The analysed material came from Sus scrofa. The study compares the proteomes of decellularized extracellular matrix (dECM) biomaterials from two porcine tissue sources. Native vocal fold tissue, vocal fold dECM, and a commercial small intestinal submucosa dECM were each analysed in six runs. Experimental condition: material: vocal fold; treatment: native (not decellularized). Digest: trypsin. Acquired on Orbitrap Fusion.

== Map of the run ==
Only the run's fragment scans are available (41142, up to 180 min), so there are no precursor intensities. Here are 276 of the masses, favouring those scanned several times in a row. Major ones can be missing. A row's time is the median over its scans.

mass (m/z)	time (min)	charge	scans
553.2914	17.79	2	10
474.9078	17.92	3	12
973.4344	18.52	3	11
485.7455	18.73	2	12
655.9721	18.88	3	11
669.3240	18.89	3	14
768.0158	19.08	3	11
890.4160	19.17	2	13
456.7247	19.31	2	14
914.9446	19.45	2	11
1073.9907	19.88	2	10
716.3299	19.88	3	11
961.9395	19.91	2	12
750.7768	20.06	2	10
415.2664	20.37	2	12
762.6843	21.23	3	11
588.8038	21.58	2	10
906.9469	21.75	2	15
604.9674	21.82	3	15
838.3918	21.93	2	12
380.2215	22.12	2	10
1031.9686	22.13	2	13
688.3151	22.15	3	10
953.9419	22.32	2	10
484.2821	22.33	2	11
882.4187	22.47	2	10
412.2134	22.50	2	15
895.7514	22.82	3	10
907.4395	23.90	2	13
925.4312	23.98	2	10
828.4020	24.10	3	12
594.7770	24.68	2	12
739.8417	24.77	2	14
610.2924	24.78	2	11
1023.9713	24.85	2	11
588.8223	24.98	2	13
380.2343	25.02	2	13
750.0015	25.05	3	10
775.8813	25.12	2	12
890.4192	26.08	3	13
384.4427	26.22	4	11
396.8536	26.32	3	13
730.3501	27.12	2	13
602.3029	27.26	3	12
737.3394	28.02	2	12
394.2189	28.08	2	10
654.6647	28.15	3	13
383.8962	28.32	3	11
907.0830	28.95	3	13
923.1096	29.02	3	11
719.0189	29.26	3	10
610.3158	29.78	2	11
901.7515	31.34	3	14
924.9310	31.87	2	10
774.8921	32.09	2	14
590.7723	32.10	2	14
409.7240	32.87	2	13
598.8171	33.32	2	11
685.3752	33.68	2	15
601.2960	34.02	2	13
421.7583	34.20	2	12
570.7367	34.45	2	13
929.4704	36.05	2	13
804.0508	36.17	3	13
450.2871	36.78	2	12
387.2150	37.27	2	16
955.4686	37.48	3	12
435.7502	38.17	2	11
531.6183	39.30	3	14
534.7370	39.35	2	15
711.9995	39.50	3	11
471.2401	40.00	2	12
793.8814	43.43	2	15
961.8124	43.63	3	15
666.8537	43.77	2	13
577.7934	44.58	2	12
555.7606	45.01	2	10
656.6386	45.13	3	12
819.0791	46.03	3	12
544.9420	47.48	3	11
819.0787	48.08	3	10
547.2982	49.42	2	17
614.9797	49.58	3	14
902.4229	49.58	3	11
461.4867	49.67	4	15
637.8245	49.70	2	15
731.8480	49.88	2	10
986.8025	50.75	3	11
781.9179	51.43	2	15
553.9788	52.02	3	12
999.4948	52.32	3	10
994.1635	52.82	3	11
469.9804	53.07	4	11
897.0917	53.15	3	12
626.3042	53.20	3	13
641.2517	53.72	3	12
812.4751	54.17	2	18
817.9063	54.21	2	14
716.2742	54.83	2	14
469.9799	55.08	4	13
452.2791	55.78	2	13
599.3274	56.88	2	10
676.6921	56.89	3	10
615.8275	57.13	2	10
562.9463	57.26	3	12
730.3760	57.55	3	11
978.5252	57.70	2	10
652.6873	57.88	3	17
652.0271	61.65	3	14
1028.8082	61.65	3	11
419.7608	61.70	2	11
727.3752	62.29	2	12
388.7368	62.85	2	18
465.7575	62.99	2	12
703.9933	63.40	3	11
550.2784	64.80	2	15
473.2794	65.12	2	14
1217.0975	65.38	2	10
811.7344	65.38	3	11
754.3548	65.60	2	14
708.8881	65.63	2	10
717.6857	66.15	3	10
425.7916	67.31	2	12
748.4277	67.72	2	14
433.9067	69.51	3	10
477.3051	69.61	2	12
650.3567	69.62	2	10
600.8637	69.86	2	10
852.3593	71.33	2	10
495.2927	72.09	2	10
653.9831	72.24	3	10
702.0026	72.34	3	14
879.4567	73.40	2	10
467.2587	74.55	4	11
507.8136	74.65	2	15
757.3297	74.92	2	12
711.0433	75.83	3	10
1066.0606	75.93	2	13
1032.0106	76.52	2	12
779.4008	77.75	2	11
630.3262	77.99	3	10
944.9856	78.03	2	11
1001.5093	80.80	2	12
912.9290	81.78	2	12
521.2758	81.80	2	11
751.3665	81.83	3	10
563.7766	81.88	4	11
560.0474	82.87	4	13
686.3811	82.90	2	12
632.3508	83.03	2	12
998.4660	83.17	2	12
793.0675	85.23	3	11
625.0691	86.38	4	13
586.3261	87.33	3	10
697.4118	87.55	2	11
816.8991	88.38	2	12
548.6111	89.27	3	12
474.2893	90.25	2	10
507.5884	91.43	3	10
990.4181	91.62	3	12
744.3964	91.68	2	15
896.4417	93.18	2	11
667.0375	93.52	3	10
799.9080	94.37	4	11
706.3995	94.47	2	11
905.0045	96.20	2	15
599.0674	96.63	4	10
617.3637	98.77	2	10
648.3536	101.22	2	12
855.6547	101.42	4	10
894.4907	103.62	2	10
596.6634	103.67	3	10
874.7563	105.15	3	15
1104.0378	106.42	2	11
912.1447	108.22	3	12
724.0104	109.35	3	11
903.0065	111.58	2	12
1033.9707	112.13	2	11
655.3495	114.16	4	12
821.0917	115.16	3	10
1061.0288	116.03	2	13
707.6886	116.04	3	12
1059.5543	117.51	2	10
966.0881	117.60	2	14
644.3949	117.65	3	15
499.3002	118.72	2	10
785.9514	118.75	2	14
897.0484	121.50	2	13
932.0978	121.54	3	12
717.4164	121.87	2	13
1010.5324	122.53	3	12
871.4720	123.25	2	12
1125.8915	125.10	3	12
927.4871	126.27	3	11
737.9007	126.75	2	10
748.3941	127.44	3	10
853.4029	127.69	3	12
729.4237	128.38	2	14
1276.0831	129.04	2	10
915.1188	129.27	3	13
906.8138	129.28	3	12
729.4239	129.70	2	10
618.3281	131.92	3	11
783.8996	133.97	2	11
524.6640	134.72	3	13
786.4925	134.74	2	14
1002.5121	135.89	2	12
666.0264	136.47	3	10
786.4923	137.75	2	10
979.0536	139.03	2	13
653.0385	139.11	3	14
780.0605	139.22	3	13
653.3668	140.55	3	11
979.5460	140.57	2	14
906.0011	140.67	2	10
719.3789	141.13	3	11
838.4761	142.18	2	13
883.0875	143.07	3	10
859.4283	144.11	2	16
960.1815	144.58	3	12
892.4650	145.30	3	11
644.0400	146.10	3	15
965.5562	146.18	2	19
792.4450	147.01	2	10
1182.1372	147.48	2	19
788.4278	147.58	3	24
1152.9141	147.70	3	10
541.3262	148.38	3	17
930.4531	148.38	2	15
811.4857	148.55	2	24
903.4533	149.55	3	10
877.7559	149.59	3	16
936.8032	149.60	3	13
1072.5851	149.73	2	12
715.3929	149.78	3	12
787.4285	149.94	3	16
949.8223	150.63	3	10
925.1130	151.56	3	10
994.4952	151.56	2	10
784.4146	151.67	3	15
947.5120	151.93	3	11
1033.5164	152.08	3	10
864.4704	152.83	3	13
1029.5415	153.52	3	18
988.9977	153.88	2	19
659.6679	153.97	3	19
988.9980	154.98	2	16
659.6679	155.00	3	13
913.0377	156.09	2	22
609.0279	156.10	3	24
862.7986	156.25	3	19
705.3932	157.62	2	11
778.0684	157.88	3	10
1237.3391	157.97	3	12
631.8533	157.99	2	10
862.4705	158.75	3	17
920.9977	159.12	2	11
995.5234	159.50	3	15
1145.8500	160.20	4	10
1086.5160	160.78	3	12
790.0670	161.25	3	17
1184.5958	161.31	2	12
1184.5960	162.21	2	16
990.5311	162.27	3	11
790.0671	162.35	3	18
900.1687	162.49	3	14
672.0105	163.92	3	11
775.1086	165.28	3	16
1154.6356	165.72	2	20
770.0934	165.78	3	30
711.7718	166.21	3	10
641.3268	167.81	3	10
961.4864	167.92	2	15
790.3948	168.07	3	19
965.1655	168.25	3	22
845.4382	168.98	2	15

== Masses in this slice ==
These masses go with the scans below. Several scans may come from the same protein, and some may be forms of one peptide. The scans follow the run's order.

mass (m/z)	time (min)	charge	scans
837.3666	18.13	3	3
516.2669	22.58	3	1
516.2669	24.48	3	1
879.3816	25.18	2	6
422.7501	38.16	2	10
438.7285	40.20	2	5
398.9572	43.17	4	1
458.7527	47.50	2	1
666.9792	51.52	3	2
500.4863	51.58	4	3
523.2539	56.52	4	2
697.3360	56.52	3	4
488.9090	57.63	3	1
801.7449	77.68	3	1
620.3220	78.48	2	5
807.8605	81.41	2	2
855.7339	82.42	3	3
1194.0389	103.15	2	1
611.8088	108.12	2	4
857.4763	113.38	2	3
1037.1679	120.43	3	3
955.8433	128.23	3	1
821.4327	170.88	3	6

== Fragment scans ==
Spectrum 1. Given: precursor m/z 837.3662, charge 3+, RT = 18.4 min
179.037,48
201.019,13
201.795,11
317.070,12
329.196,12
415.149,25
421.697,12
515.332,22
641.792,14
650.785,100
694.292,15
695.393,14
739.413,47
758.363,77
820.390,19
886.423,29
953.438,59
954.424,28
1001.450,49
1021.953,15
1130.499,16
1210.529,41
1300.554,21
Match: unknown

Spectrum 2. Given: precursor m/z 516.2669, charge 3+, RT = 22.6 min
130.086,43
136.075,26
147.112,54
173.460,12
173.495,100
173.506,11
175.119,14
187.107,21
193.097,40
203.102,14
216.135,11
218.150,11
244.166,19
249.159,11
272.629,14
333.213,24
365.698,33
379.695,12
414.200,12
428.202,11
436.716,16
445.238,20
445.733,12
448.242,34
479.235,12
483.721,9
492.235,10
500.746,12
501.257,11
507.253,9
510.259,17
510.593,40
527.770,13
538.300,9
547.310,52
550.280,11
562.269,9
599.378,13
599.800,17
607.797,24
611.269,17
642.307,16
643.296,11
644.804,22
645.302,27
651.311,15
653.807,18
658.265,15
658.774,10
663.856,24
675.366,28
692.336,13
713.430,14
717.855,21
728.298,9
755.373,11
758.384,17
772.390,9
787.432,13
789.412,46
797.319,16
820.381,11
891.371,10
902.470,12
Match: GYK[Carboxymethyl]HTLNQVDSVK
Match confidence: moderate
Peaks accounted for: 147.112 (y1), 547.310 (y5), 789.412 (y7), 130.086 (y1-NH3), 510.593 (prec-NH3^3), 193.097 (a2), 448.242 (y4), 675.366 (y6), 645.302 (b5), 136.075 (Imm-Y), 333.213 (y3), 607.797 (b10^2), 663.856 (y11^2), 187.107 (SV internal), 758.384 (b6), 510.259 (prec-H2O^3), 436.716 (b7^2), 642.307 (b11-H2O^2), 651.311 (b11^2), 272.629 (b4^2), 692.336 (b12-NH3^2), 500.746 (b8^2), 379.695 (b6^2), 550.280 (b9^2), 428.202 (b7-NH3^2), 492.235 (b8-NH3^2), 772.390 (y7-NH3), 538.300 (K[Carboxymethyl]HTL internal)

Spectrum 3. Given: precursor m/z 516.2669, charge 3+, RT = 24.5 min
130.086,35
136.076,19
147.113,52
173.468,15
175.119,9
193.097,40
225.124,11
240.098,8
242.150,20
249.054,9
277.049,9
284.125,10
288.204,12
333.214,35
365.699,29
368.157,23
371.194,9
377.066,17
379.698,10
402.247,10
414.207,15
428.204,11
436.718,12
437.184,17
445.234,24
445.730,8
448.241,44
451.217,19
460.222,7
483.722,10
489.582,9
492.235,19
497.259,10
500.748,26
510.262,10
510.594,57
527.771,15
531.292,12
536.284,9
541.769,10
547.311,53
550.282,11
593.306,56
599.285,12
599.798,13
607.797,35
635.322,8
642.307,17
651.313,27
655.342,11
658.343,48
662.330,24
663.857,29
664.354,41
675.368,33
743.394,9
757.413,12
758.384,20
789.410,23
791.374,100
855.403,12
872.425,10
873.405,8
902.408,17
Match: GYK[Carboxymethyl]HTLNQVDSVK
Match confidence: weak
Peaks accounted for: 510.594 (prec-NH3^3), 547.311 (y5), 147.113 (y1), 658.343 (y6-NH3), 448.241 (y4), 664.354 (y11^2 isotope), 193.097 (a2), 333.214 (y3), 130.086 (y1-NH3), 607.797 (b10^2), 675.368 (y6), 663.857 (y11^2), 651.313 (b11^2), 500.748 (b8^2), 789.410 (y7), 758.384 (b6), 492.235 (b8-NH3^2), 136.076 (Imm-Y), 642.307 (b11-H2O^2), 436.718 (b7^2), 855.403 (b7-NH3), 599.285 (b10-NH3^2), 550.282 (b9^2), 655.342 (y11-NH3^2), 428.204 (b7-NH3^2), 379.698 (b6^2), 872.425 (b7), 541.769 (b9-NH3^2), 497.259 (y12^3), 510.262 (prec-H2O^3)

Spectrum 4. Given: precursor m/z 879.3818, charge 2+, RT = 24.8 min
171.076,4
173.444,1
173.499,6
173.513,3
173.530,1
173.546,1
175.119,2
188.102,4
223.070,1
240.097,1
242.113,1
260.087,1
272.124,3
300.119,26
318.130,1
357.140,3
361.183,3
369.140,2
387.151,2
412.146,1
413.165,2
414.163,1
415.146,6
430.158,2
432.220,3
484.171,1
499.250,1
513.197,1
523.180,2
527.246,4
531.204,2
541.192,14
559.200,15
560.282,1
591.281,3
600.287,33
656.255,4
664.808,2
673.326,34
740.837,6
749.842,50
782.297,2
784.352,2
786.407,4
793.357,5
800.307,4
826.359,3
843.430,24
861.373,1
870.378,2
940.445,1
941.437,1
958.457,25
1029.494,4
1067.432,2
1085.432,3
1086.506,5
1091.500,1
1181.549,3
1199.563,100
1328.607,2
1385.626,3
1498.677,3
Match: no reliable match

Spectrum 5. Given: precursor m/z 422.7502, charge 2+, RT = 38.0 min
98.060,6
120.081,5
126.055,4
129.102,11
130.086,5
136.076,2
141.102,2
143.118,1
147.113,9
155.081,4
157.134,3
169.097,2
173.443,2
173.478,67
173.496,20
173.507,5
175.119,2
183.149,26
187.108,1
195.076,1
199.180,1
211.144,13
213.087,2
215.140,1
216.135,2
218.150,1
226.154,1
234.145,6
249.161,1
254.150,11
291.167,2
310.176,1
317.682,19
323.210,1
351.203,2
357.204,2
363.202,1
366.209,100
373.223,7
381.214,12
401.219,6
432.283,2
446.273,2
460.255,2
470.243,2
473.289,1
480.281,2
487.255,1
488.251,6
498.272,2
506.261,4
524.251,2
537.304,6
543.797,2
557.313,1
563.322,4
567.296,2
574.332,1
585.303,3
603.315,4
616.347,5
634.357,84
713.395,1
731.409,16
Match: none found
Seems to contain ions of: IPPGVFSK, 2+, precursor 422.75. Ions: 147.113 (y1), 211.144 (b2), 234.145 (y2), 381.214 (y3), 480.281 (y4), 537.304 (y5), 634.357 (y6), 731.409 (y7)

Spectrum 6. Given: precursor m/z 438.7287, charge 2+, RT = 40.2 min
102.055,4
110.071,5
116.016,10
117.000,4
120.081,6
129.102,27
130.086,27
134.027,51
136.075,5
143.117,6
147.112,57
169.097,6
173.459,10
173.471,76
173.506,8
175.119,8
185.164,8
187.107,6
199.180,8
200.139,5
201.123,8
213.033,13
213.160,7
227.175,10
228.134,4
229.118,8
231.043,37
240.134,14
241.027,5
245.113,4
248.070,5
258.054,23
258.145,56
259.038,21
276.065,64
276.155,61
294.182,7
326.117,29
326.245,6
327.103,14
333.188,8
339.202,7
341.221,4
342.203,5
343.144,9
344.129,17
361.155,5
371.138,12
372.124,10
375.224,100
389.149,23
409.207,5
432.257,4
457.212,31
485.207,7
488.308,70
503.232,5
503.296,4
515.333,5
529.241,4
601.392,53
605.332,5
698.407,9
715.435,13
Match: C[Carboxymethyl]NLLVEK
Match confidence: very strong
Peaks accounted for: 375.224 (y3), 488.308 (y4), 276.065 (b2), 276.155 (y2), 147.112 (y1), 258.145 (y2-H2O), 601.392 (y5), 134.027 (a1), 129.102 (y1-H2O), 130.086 (y1-NH3), 258.054 (b2-H2O), 389.149 (b3), 259.038 (b2-NH3), 715.435 (y6), 371.138 (b3-H2O), 372.124 (b3-NH3), 227.175 (LL internal), 698.407 (y6-NH3), 201.123 (VE-CO internal), 229.118 (VE internal), 185.164 (LV-CO internal), 199.180 (LL-CO internal), 485.207 (b4-NH3), 213.160 (LV internal), 326.245 (LLV internal), 342.203 (LVE internal), 200.139 (NL-CO internal), 248.070 (a2), 361.155 (a3), 228.134 (NL internal), 341.221 (NLL internal), 102.055 (Imm-E)

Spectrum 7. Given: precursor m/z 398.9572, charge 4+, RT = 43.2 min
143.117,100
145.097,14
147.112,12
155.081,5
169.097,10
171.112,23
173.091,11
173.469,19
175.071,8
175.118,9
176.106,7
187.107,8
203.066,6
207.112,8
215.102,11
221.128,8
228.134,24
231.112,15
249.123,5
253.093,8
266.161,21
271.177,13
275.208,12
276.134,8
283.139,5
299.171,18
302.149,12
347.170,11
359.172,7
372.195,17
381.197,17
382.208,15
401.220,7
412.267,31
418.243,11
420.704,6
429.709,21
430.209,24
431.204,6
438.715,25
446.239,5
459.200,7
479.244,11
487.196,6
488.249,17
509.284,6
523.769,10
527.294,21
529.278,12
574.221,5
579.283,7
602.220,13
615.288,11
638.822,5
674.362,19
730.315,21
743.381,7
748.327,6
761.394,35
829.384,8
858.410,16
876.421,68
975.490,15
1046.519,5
Match: AVGAFTAVDSFDHKK
Match confidence: very strong
Peaks accounted for: 143.117 (a2), 876.421 (y7), 761.394 (y6), 412.267 (y3), 438.715 (y7^2), 228.134 (b3), 171.112 (b2), 429.709 (y7-H2O^2), 266.161 (HK internal), 527.294 (y4), 674.362 (y5), 299.171 (b4), 381.197 (y6^2), 372.195 (y6-H2O^2), 488.249 (y8^2), 858.410 (y7-H2O), 231.112 (FT-H2O internal), 975.490 (y8), 145.097 (TA-CO internal), 271.177 (a4), 147.112 (y1), 275.208 (y2), 529.278 (b6-H2O), 173.091 (TA internal), 479.244 (y8-H2O^2), 215.102 (VD internal), 418.243 (a5), 523.769 (y9^2), 221.128 (FT-CO internal), 187.107 (VD-CO internal), 253.093 (DH internal), 276.134 (GAF internal), 175.071 (DS-CO internal), 743.381 (y6-H2O), 487.196 (SFDH internal), 203.066 (DS internal), 509.284 (y4-H2O), 249.123 (FT internal), 155.081 (TA-H2O internal), 1046.519 (y9), 638.822 (y11-H2O^2), 446.239 (b5)

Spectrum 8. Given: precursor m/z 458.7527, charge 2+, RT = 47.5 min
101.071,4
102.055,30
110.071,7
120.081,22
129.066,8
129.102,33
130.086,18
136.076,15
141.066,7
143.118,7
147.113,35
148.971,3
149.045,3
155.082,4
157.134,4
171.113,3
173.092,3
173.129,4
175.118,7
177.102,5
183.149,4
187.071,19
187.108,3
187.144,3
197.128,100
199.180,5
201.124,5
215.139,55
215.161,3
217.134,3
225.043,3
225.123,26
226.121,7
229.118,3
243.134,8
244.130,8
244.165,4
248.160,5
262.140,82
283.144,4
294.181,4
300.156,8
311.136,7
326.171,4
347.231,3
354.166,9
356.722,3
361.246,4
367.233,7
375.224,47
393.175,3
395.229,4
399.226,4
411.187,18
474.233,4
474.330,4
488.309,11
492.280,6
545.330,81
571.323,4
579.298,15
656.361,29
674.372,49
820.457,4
Match: ELEGLIDK
Match confidence: very strong
Peaks accounted for: 262.140 (y2), 545.330 (y5), 215.139 (a2), 674.372 (y6), 375.224 (y3), 147.113 (y1), 129.102 (y1-H2O), 102.055 (a1), 656.361 (y6-H2O), 225.123 (b2-H2O), 187.071 (EG internal), 411.187 (b4-H2O), 130.086 (y1-NH3), 488.309 (y4), 354.166 (b3-H2O), 300.156 (LEG internal), 244.130 (y2-H2O), 243.134 (b2), 143.118 (GL-CO internal), 201.124 (ID-CO internal), 399.226 (GLID internal), 171.113 (GL internal), 229.118 (ID internal)

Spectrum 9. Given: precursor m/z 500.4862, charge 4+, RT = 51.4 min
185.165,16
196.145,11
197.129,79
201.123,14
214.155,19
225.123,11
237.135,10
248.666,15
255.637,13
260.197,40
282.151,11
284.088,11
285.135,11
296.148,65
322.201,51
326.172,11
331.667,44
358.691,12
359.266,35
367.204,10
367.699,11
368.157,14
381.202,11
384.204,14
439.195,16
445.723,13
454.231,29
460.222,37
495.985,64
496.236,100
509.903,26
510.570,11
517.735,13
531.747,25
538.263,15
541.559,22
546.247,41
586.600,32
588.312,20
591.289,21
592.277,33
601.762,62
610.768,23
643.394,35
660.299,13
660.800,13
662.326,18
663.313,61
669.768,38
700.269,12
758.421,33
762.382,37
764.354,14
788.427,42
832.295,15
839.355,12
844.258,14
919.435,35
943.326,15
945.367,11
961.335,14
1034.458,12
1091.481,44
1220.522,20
Match: QLTEHAVEGDC[Carboxymethyl]DFHVLK
Match confidence: very strong
Peaks accounted for: 496.236 (prec-NH3^4), 296.148 (b5-H2O^2), 495.985 (prec-H2O^4), 601.762 (y10-H2O^2), 663.313 (b6-NH3), 322.201 (y5^2), 1091.481 (y9), 331.667 (b6-H2O^2), 546.247 (y9^2), 260.197 (y2), 669.768 (b12-H2O^2), 460.222 (y7^2), 762.382 (b7-NH3), 643.394 (y5), 359.266 (y3), 919.435 (y7), 592.277 (b5-NH3), 758.421 (y6), 586.600 (y15^3), 454.231 (b4-H2O), 509.903 (y13^3), 531.747 (b10-H2O^2), 610.768 (y10^2), 591.289 (b5-H2O), 1220.522 (y10), 214.155 (a2), 662.326 (b6-H2O), 439.195 (TEHA internal), 248.666 (y4^2), 764.354 (y13^2), 368.157 (TEH internal), 384.204 (FHV internal), 660.800 (y11^2 isotope), 517.735 (y8^2), 445.723 (b8-H2O^2), 660.299 (y11^2), 1034.458 (y8), 285.135 (FH internal), 381.202 (b7-H2O^2), 225.123 (b2-NH3), 326.172 (b3-NH3), 237.135 (HV internal)

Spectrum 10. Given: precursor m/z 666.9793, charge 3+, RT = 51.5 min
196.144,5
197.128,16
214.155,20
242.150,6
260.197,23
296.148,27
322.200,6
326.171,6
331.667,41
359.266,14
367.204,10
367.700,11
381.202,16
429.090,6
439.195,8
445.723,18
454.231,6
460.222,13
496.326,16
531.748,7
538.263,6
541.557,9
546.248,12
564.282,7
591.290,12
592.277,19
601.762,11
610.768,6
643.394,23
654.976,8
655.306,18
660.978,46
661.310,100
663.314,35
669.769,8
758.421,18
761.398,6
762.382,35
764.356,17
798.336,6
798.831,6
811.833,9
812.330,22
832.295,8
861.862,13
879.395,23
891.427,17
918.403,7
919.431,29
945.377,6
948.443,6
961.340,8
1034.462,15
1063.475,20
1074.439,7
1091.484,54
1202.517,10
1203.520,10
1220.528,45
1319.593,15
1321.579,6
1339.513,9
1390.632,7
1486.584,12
The same neutral mass as scan 9, at another charge and at about the same time. The peaks in common include that scan's y7, y7^2, y8, y9, y9^2, y10, y10^2 and y13^2.
Match: QLTEHAVEGDC[Carboxymethyl]DFHVLK
Match confidence: very strong
Peaks accounted for: 661.310 (prec-NH3^3), 1091.484 (y9), 660.978 (prec-H2O^3), 1220.528 (y10), 331.667 (b6-H2O^2), 663.314 (b6-NH3), 762.382 (b7-NH3), 919.431 (y7), 296.148 (b5-H2O^2), 879.395 (y15^2), 260.197 (y2), 643.394 (y5), 812.330 (b14-NH3^2), 214.155 (a2), 1063.475 (b10-NH3), 592.277 (b5-NH3), 445.723 (b8-H2O^2), 758.421 (y6), 764.356 (y13^2), 891.427 (b8-NH3), 496.326 (y4), 381.202 (b7-H2O^2), 1034.462 (y8), 1319.593 (y11), 359.266 (y3), 460.222 (y7^2), 861.862 (b15-NH3^2), 546.248 (y9^2), 591.290 (b5-H2O), 1486.584 (b13-NH3), 601.762 (y10-H2O^2), 1203.520 (y10-H2O isotope), 1202.517 (y10-H2O), 1339.513 (b12-NH3), 811.833 (b14-H2O^2), 669.769 (b12-H2O^2), 439.195 (TEHA internal), 1390.632 (y12), 918.403 (b16-NH3^2), 531.748 (b10-H2O^2), 454.231 (b4-H2O), 610.768 (y10^2), 322.200 (y5^2), 761.398 (b7-H2O), 242.150 (b2), 326.171 (b3-NH3), 948.443 (b9-NH3)

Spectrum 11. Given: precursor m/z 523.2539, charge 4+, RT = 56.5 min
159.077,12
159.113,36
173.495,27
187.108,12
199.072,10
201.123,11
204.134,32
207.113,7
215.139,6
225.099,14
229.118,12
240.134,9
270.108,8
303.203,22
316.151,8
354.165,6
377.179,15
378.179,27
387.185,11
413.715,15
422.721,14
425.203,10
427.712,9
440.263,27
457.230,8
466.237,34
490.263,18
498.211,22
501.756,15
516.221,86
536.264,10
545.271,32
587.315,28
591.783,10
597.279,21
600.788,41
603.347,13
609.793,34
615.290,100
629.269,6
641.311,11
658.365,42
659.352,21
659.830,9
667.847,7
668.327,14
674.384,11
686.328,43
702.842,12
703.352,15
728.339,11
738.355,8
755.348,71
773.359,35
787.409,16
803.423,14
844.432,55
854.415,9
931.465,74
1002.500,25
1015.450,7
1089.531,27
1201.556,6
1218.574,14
Match: HSFSGVASVESASGEAFHVGK
Match confidence: very strong
Peaks accounted for: 615.290 (b6), 516.221 (b5), 931.465 (y9), 755.348 (b8-H2O), 844.432 (y8), 686.328 (b7), 658.365 (y6), 600.788 (y12-H2O^2), 773.359 (b8), 466.237 (y9^2), 609.793 (y12^2), 545.271 (y11^2), 204.134 (y2), 378.179 (b8-H2O^2), 440.263 (y4), 1089.531 (y11), 1002.500 (y10), 498.211 (b5-H2O), 303.203 (y3), 597.279 (b6-H2O), 787.409 (y7), 501.756 (y10^2), 413.715 (y8-H2O^2), 225.099 (b2), 1218.574 (y12), 422.721 (y8^2), 187.108 (y2-NH3), 702.842 (y14^2), 229.118 (VE internal), 159.077 (AS internal), 387.185 (b8^2), 201.123 (VE-CO internal), 536.264 (y11-H2O^2), 427.712 (b9-H2O^2), 854.415 (b9-H2O), 457.230 (y9-H2O^2), 738.355 (y15^2), 316.151 (SVE internal), 1201.556 (y12-NH3)
Probable co-eluting peptide: ELEALISDR, 2+, precursor 523.28. Ions: 377.179 (y3), 490.263 (y4), 603.347 (y5), 674.384 (y6), 803.423 (y7)

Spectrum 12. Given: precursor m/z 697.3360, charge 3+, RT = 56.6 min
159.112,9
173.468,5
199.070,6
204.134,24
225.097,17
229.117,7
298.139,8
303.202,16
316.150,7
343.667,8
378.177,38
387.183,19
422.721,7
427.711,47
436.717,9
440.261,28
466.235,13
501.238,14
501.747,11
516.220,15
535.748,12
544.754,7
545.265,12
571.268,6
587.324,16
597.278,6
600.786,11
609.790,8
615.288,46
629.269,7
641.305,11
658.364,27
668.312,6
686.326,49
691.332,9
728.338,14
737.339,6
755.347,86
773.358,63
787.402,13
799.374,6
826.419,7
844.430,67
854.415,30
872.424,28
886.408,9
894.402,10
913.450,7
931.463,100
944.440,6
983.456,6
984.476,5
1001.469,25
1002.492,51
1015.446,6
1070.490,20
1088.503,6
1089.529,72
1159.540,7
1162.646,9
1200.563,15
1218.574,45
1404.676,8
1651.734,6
Same neutral mass as scan 11, at another charge and at about the same time. Recurring here: that scan's y8^2, y9, y9^2, y10, y11, y11^2, y12 and y12^2.
Match: HSFSGVASVESASGEAFHVGK
Match confidence: very strong
Peaks accounted for: 931.463 (y9), 755.347 (b8-H2O), 1089.529 (y11), 844.430 (y8), 773.358 (b8), 1002.492 (y10), 686.326 (b7), 427.711 (b9-H2O^2), 615.288 (b6), 1218.574 (y12), 378.177 (b8-H2O^2), 854.415 (b9-H2O), 440.261 (y4), 872.424 (b9), 658.364 (y6), 1001.469 (b10), 204.134 (y2), 1070.490 (b11-H2O), 387.183 (b8^2), 225.097 (b2), 587.324 (y5), 303.202 (y3), 1200.563 (y12-H2O), 516.220 (b5), 501.238 (b10^2), 787.402 (y7), 466.235 (y9^2), 545.265 (y11^2), 535.748 (b11-H2O^2), 600.786 (y12-H2O^2), 894.402 (b18^2), 691.332 (prec-H2O^3), 436.717 (b9^2), 343.667 (b7^2), 298.139 (SVE-H2O internal), 1404.676 (y14), 609.790 (y12^2), 913.450 (y9-H2O), 544.754 (b11^2), 826.419 (y8-H2O), 229.117 (VE internal), 1159.540 (b12), 316.150 (SVE internal), 422.721 (y8^2), 597.278 (b6-H2O), 983.456 (b10-H2O), 1088.503 (b11), 571.268 (b12-H2O^2), 668.312 (b7-H2O)

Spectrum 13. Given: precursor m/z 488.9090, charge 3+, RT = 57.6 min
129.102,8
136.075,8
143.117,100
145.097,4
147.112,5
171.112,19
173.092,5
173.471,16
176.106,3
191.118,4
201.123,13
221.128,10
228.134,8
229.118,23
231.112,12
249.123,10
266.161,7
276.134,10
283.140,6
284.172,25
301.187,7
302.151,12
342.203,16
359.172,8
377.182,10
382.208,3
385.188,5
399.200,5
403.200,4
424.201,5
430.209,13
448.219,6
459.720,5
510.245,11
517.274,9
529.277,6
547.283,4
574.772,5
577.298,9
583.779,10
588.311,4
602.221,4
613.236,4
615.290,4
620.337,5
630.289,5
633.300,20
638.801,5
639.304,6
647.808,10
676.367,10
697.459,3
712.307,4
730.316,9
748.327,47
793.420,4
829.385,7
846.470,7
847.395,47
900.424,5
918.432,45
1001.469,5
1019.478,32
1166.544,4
Relative to scan 7, the neutral mass is about 128.09 Da lighter. The peaks in common include scan 7's b2, b3 and y1. Shifted by that mass: that scan's y3 to 284.172 (y2 here), y4 to 399.200 (y3 here), y6 to 633.300 (y5 here), y7 to 748.327 (y6 here), y8 to 847.395 (y7 here).
Match: AVGAFTAVDSFDHK
Match confidence: very strong
Peaks accounted for: 143.117 (a2), 748.327 (y6), 847.395 (y7), 918.432 (y8), 1019.478 (y9), 284.172 (y2), 633.300 (y5), 171.112 (b2), 231.112 (FT-H2O internal), 510.245 (y9^2), 221.128 (FT-CO internal), 377.182 (GAFT internal), 249.123 (FT internal), 583.779 (y10^2), 276.134 (GAF internal), 647.808 (y12^2), 730.316 (y6-H2O), 228.134 (b3), 129.102 (y1-H2O), 266.161 (y2-H2O), 829.385 (y7-H2O), 529.277 (b6-H2O), 639.304 (y12-H2O^2 isotope), 1001.469 (y9-H2O), 399.200 (y3), 900.424 (y8-H2O), 638.801 (y12-H2O^2), 574.772 (y10-H2O^2), 459.720 (y8^2), 173.092 (TA internal), 424.201 (y7^2), 147.112 (y1), 547.283 (b6), 1166.544 (y10), 145.097 (TA-CO internal), 615.290 (y5-H2O)

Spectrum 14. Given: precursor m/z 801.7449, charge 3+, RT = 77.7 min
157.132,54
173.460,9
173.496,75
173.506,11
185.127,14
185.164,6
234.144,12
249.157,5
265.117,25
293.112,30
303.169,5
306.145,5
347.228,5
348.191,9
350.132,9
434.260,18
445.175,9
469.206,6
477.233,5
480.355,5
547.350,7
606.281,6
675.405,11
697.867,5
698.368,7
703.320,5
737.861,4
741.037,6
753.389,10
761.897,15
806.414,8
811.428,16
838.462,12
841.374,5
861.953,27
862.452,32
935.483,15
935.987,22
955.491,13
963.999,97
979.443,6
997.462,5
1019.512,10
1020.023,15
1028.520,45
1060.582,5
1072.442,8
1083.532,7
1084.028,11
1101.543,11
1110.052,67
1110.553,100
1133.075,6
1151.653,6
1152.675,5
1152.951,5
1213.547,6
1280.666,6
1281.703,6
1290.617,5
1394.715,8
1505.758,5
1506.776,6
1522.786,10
Match: AIYEGFTVQNEANKYQISLSK
Match confidence: very strong
Peaks accounted for: 1110.553 (y19^2 isotope), 963.999 (y17^2), 1110.052 (y19^2), 157.132 (a2), 1028.520 (y18^2), 862.452 (y15^2 isotope), 293.112 (YE internal), 861.953 (y15^2), 265.117 (YE-CO internal), 935.987 (y16^2 isotope), 434.260 (y4), 811.428 (y14^2), 935.483 (y16^2), 1020.023 (y18-NH3^2), 761.897 (y13^2), 185.127 (b2), 955.491 (y17-NH3^2), 234.144 (y2), 838.462 (y7), 675.405 (y6), 1101.543 (y19-NH3^2), 1522.786 (y13), 753.389 (y13-NH3^2), 1019.512 (y18-H2O^2), 350.132 (YEG internal), 348.191 (b3), 1394.715 (y12), 547.350 (y5), 698.368 (y12^2 isotope), 1151.653 (y10), 1280.666 (y11), 306.145 (GFT internal), 347.228 (y3), 1505.758 (y13-NH3), 477.233 (b4), 697.867 (y12^2)

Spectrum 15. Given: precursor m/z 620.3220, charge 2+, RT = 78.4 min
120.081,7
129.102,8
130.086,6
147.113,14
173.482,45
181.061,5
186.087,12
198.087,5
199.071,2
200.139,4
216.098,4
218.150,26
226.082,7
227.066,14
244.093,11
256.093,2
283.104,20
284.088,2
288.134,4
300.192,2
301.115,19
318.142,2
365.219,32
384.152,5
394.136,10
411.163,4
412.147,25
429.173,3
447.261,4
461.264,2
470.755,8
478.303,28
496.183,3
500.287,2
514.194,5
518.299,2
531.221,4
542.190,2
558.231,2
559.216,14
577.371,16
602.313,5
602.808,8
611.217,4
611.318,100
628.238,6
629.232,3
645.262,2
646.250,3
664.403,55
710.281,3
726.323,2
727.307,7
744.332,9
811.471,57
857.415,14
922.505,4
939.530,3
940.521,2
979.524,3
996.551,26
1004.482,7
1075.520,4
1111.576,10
Match: QDGQFSVLFAK
Match confidence: very strong
Peaks accounted for: 611.318 (prec-H2O^2), 811.471 (y7), 664.403 (y6), 365.219 (y3), 478.303 (y4), 218.150 (y2), 996.551 (y9), 412.147 (b4-NH3), 283.104 (b3-H2O), 301.115 (b3), 577.371 (y5), 147.113 (y1), 559.216 (b5-NH3), 857.415 (b8-H2O), 227.066 (b2-NH3), 186.087 (GQ internal), 244.093 (b2), 1111.576 (y10), 744.332 (b7-H2O), 129.102 (y1-H2O), 1004.482 (b9-H2O), 120.081 (Imm-F), 226.082 (b2-H2O), 130.086 (y1-NH3), 411.163 (b4-H2O), 1075.520 (b10-H2O), 216.098 (a2), 922.505 (y8-NH3), 200.139 (y2-H2O), 447.261 (FSVL internal), 939.530 (y8), 646.250 (b6-NH3), 979.524 (y9-NH3), 429.173 (b4), 300.192 (SVL internal), 461.264 (y8-H2O^2), 284.088 (b3-NH3), 645.262 (b6-H2O), 558.231 (b5-H2O)

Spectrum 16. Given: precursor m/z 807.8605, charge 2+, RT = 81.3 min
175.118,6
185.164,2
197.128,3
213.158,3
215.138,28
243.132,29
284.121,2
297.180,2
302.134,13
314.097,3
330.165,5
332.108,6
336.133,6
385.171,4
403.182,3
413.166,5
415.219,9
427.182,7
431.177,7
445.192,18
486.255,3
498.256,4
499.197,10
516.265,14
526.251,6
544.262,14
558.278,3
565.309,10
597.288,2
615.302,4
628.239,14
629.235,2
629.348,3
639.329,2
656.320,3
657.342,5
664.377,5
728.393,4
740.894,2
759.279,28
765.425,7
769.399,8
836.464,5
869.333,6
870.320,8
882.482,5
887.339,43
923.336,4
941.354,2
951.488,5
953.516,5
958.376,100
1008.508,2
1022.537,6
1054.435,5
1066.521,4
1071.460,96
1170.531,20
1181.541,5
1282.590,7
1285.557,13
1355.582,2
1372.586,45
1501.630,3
Match: LESDVLAQMEYC[Carboxymethyl]R
Match confidence: very strong
Peaks accounted for: 958.376 (y7), 1071.460 (y8), 1372.586 (y11), 887.339 (y6), 243.132 (b2), 759.279 (y5), 215.138 (a2), 1170.531 (y9), 445.192 (b4), 516.265 (a5), 544.262 (b5), 628.239 (y4), 1285.557 (y10), 302.134 (SDV internal), 499.197 (y3), 415.219 (SDVL internal), 870.320 (y6-NH3), 427.182 (b4-H2O), 431.177 (ESDV internal), 175.118 (y1), 336.133 (y2), 869.333 (y6-H2O), 332.108 (ESD internal), 526.251 (b5-H2O), 330.165 (b3), 657.342 (b6), 1054.435 (y8-NH3), 1501.630 (y12), 213.158 (VL internal), 314.097 (ESD-H2O internal), 629.348 (a6), 185.164 (VL-CO internal), 941.354 (y7-NH3), 284.121 (SDV-H2O internal), 639.329 (b6-H2O)

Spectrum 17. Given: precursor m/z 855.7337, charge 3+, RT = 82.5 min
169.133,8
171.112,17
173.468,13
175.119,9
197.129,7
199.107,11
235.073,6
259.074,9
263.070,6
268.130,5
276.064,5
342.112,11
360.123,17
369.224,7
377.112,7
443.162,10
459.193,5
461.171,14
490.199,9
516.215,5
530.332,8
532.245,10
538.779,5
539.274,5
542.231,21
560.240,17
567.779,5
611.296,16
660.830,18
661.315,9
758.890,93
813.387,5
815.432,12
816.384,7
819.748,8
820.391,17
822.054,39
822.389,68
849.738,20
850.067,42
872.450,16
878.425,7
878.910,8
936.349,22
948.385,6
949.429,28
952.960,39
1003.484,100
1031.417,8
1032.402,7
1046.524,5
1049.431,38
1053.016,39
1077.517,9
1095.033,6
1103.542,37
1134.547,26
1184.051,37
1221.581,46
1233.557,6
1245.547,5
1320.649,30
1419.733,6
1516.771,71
Match: TPC[Carboxymethyl]TVTC[Carboxymethyl]NIPVVSGKEC[Carboxymethyl]EEIIR
Match confidence: very strong
Peaks accounted for: 1003.484 (y17^2), 758.890 (y13^2), 1516.771 (y13), 822.389 (y21^3 isotope), 1221.581 (y10), 850.067 (prec-NH3^3), 822.054 (y21^3), 952.960 (y16^2), 1053.016 (y18^2), 1049.431 (b9), 1184.051 (y20^2), 1103.542 (y19^2), 1320.649 (y11), 949.429 (y7), 1134.547 (y9), 936.349 (b8), 542.231 (b5-H2O), 849.738 (prec-H2O^3), 660.830 (y11^2), 171.112 (a2), 360.123 (b3), 820.391 (y6), 560.240 (b5), 872.450 (y15^2), 611.296 (y10^2), 461.171 (b4), 815.432 (y14^2), 199.107 (b2), 342.112 (b3-H2O), 443.162 (b4-H2O), 532.245 (a5), 175.119 (y1), 490.199 (TC[Carboxymethyl]NI internal), 259.074 (PC[Carboxymethyl] internal), 1077.517 (y8), 530.332 (y4), 1031.417 (b9-H2O), 169.133 (PV-CO internal), 377.112 (TC[Carboxymethyl]N internal), 197.129 (PV internal), 1032.402 (b9-NH3), 263.070 (C[Carboxymethyl]T internal), 1095.033 (y19-NH3^2), 235.073 (C[Carboxymethyl]T-CO internal), 459.193 (PC[Carboxymethyl]TV internal), 567.779 (y9^2), 1245.547 (b11), 276.064 (C[Carboxymethyl]N internal)

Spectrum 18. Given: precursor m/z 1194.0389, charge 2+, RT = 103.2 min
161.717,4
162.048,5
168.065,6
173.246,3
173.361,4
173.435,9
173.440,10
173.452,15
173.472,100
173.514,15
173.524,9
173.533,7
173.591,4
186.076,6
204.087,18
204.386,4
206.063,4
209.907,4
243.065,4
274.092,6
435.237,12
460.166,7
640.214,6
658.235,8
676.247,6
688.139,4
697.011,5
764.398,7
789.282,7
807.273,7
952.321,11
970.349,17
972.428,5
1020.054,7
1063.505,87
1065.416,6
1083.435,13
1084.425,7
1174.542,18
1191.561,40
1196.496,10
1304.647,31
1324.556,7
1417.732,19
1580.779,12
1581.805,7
Match: N[Deamidated]GGETSEMYLIQPSDSIEPYR
Match confidence: strong
Peaks accounted for: 1063.505 (y9), 1191.561 (y10), 1304.647 (y11), 1417.732 (y12), 1174.542 (y10-NH3), 970.349 (b9), 1083.435 (b10), 435.237 (y3), 1580.779 (y13), 952.321 (b9-H2O), 1196.496 (b11), 658.235 (b7-H2O), 764.398 (y6), 789.282 (b8-H2O), 1324.556 (b12), 807.273 (b8), 460.166 (b5), 676.247 (b7), 1065.416 (b10-H2O)

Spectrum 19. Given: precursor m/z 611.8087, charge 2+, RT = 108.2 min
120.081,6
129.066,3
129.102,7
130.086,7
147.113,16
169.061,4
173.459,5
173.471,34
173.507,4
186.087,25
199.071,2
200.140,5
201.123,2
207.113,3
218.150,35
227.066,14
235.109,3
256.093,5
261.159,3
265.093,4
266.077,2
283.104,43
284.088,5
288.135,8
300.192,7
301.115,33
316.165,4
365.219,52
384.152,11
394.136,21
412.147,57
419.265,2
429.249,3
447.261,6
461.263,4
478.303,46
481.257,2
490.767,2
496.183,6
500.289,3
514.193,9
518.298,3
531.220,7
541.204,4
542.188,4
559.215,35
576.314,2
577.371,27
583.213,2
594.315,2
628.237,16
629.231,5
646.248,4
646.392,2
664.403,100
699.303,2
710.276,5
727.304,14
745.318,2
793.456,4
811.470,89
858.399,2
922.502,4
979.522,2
Compared with scan 15, the neutral mass is about 17.03 Da lighter. Recurring here: scan 15's y1, y2, y3, y4, y5, y6 and y7. Moved by the same mass: that scan's b2 to 227.066, b3 to 284.088, b4 to 412.147.
Match: [Gln->pyro-Glu]-QDGQFSVLFAK
Match confidence: very strong
Peaks accounted for: 664.403 (y6), 811.470 (y7), 412.147 (b4), 365.219 (y3), 478.303 (y4), 559.215 (b5), 218.150 (y2), 301.115 (DGQ internal), 577.371 (y5), 186.087 (GQ internal), 394.136 (b4-H2O), 147.113 (y1), 628.237 (b6-H2O), 227.066 (b2), 727.304 (b7-H2O), 384.152 (a4), 129.102 (y1-H2O), 130.086 (y1-NH3), 531.220 (a5), 300.192 (SVL internal), 447.261 (FSVL internal), 120.081 (Imm-F), 200.140 (y2-H2O), 256.093 (a3), 284.088 (b3), 922.502 (y8-NH3), 461.263 (y8-H2O^2), 646.248 (b6), 793.456 (y7-H2O), 541.204 (b5-H2O), 542.188 (b5-NH3), 207.113 (FS-CO internal), 261.159 (LF internal), 235.109 (FS internal), 858.399 (b8), 201.123 (y2-NH3), 745.318 (b7), 266.077 (b3-H2O), 646.392 (y6-H2O), 199.071 (a2), 979.522 (y9-NH3)

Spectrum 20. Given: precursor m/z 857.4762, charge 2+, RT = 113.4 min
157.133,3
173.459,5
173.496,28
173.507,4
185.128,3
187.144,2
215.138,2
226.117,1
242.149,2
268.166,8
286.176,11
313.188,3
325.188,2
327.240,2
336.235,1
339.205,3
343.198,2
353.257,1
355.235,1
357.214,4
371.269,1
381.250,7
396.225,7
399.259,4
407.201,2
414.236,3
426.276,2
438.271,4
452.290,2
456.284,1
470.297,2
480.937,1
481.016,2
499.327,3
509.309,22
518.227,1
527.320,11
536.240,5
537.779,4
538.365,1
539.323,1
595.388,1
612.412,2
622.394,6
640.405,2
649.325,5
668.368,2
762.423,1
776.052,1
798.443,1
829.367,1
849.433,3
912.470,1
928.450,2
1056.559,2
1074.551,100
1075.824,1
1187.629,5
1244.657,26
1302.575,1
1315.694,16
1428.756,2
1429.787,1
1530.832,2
Match: AITIAGIPQSIIEC[Carboxymethyl]VK
Match confidence: very strong
Peaks accounted for: 1074.551 (y9), 1244.657 (y11), 509.309 (b6-H2O), 1315.694 (y12), 286.176 (b3), 527.320 (b6), 268.166 (b3-H2O), 381.250 (b4-H2O), 396.225 (GIPQ internal), 622.394 (b7-H2O), 1187.629 (y10), 649.325 (y5), 536.240 (y4), 537.779 (y9^2), 399.259 (b4), 339.205 (IPQ internal), 185.128 (b2), 499.327 (a6), 849.433 (y7), 157.133 (a2), 343.198 (TIAG internal), 187.144 (IT-CO internal), 452.290 (b5-H2O), 470.297 (b5), 215.138 (IT internal), 640.405 (b7), 612.412 (a7), 242.149 (IAG internal), 407.201 (y3), 355.235 (IAGI internal), 539.323 (PQSII internal), 226.117 (PQ internal), 518.227 (y4-H2O)

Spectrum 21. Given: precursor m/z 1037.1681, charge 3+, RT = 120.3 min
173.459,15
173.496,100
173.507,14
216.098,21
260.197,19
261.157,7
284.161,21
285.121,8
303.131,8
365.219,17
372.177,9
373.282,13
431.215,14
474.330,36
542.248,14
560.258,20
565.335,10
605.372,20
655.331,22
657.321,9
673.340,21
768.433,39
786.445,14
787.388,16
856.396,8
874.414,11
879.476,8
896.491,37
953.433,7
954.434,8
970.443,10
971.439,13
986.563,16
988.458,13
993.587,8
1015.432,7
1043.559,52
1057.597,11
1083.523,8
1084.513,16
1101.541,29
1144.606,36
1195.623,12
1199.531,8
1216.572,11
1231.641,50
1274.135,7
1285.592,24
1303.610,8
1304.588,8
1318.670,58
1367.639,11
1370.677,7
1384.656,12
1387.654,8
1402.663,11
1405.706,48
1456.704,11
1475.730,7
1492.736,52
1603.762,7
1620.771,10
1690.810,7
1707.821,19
Match: TSIEELNSNIDSVSQSSSSTFQYMTLLK
Match confidence: very strong
Peaks accounted for: 1318.670 (y11), 1492.736 (y13), 1043.559 (y8), 1231.641 (y10), 1405.706 (y12), 768.433 (y6), 896.491 (y7), 1144.606 (y9), 474.330 (y4), 1101.541 (b10), 1285.592 (b12-H2O), 655.331 (b6-H2O), 284.161 (b3-H2O), 216.098 (SQ internal), 673.340 (b6), 605.372 (y5), 560.258 (b5), 1707.821 (y15), 260.197 (y2), 1084.513 (b10-NH3), 787.388 (b7), 431.215 (b4), 542.248 (b5-H2O), 971.439 (b9-NH3), 373.282 (y3), 988.458 (b9), 1384.656 (b13-H2O), 874.414 (b8), 1216.572 (b11), 1402.663 (b13), 970.443 (b9-H2O), 372.177 (IEE internal), 1303.610 (b12), 1083.523 (b10-H2O), 856.396 (b8-H2O), 285.121 (SQS-H2O internal), 303.131 (SQS internal), 1690.810 (y15-NH3), 1603.762 (y14-NH3)

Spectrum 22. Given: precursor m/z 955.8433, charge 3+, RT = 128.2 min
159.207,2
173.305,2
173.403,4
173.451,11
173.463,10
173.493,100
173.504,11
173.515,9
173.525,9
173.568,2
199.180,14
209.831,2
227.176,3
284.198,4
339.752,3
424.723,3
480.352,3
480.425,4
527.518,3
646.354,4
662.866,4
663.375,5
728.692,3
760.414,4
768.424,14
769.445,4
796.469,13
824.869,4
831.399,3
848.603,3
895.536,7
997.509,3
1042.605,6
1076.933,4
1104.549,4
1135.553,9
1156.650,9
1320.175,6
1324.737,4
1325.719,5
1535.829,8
Match: IIGFGSALLEDVDPNPANFVGAGIIHTK
Match confidence: strong
Peaks accounted for: 768.424 (y15^2), 199.180 (a2), 796.469 (y8), 1156.650 (y11), 1535.829 (y15), 895.536 (y9), 1320.175 (y26^2), 1042.605 (y10), 662.866 (y13^2), 1324.737 (y13), 284.198 (b3), 646.354 (b7), 997.509 (y19^2), 227.176 (b2)

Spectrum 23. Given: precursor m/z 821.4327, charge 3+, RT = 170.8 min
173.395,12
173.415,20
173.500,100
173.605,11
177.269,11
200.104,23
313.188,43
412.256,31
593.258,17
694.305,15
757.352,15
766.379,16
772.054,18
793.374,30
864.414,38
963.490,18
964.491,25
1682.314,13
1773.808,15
Match: AQLVPLSASVSVEFAVAVTDC[Carboxymethyl]VAK
Match confidence: strong
Peaks accounted for: 313.188 (b3), 864.414 (y8), 412.256 (b4), 793.374 (y7), 200.104 (b2), 963.490 (y9), 593.258 (y5), 694.305 (y6)

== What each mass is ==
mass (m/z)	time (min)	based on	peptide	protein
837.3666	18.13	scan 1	not assigned	-
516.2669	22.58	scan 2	GYK[Carboxymethyl]HTLNQVDSVK (uncertain)	AHSG, if the peptide is right
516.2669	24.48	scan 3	GYK[Carboxymethyl]HTLNQVDSVK (uncertain)	AHSG, if the peptide is right
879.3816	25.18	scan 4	not assigned	-
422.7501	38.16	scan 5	not assigned	-
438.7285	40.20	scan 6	C[Carboxymethyl]NLLVEK	AHSG
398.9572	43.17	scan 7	AVGAFTAVDSFDHKK	PVALB
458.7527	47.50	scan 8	ELEGLIDK	FIS1
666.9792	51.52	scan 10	QLTEHAVEGDC[Carboxymethyl]DFHVLK	AHSG
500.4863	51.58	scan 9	QLTEHAVEGDC[Carboxymethyl]DFHVLK	AHSG
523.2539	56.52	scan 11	HSFSGVASVESASGEAFHVGK	AHSG
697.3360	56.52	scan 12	HSFSGVASVESASGEAFHVGK	AHSG
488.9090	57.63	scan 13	AVGAFTAVDSFDHK	PVALB
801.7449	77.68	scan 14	AIYEGFTVQNEANKYQISLSK	Fibrinogen beta chain (A0A480TMT6)
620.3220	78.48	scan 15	QDGQFSVLFAK	AHSG
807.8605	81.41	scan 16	LESDVLAQMEYC[Carboxymethyl]R	Fibrinogen beta chain (A0A480TMT6)
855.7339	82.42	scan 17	TPC[Carboxymethyl]TVTC[Carboxymethyl]NIPVVSGKEC[Carboxymethyl]EEIIR	Fibrinogen beta chain (A0A480TMT6)
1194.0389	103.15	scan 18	N[Deamidated]GGETSEMYLIQPSDSIEPYR	Fibrinogen beta chain (A0A480TMT6)
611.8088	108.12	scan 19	[Gln->pyro-Glu]-QDGQFSVLFAK	AHSG
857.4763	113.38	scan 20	AITIAGIPQSIIEC[Carboxymethyl]VK	PCBP2
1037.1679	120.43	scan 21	TSIEELNSNIDSVSQSSSSTFQYMTLLK	Fibrinogen beta chain (A0A480TMT6)
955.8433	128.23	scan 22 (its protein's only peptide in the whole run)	IIGFGSALLEDVDPNPANFVGAGIIHTK	AP-2 complex subunit alpha (A0A480T870) (rests on one peptide)
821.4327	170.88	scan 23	AQLVPLSASVSVEFAVAVTDC[Carboxymethyl]VAK	AHSG

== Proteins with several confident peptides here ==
- Scans 6, 9, 10, 11, 12, 15, 19 and 23: 5 peptides of Alpha-2-HS-glycoprotein (AHSG, P29700). These scans cover residues 101-128, 185-208, 216-222 and 311-331 of its 362 residues. Scans 2 and 3 may belong here too.
- Scans 7 and 13: 2 peptides of Parvalbumin (PVALB, A0A287ALJ2). These scans cover residues 46-60 of its 141 residues.
- Scans 14, 16, 17, 18 and 21: 5 peptides of Fibrinogen beta chain (A0A480TMT6). These scans cover residues 129-156, 216-271 and 358-378 of its 495 residues.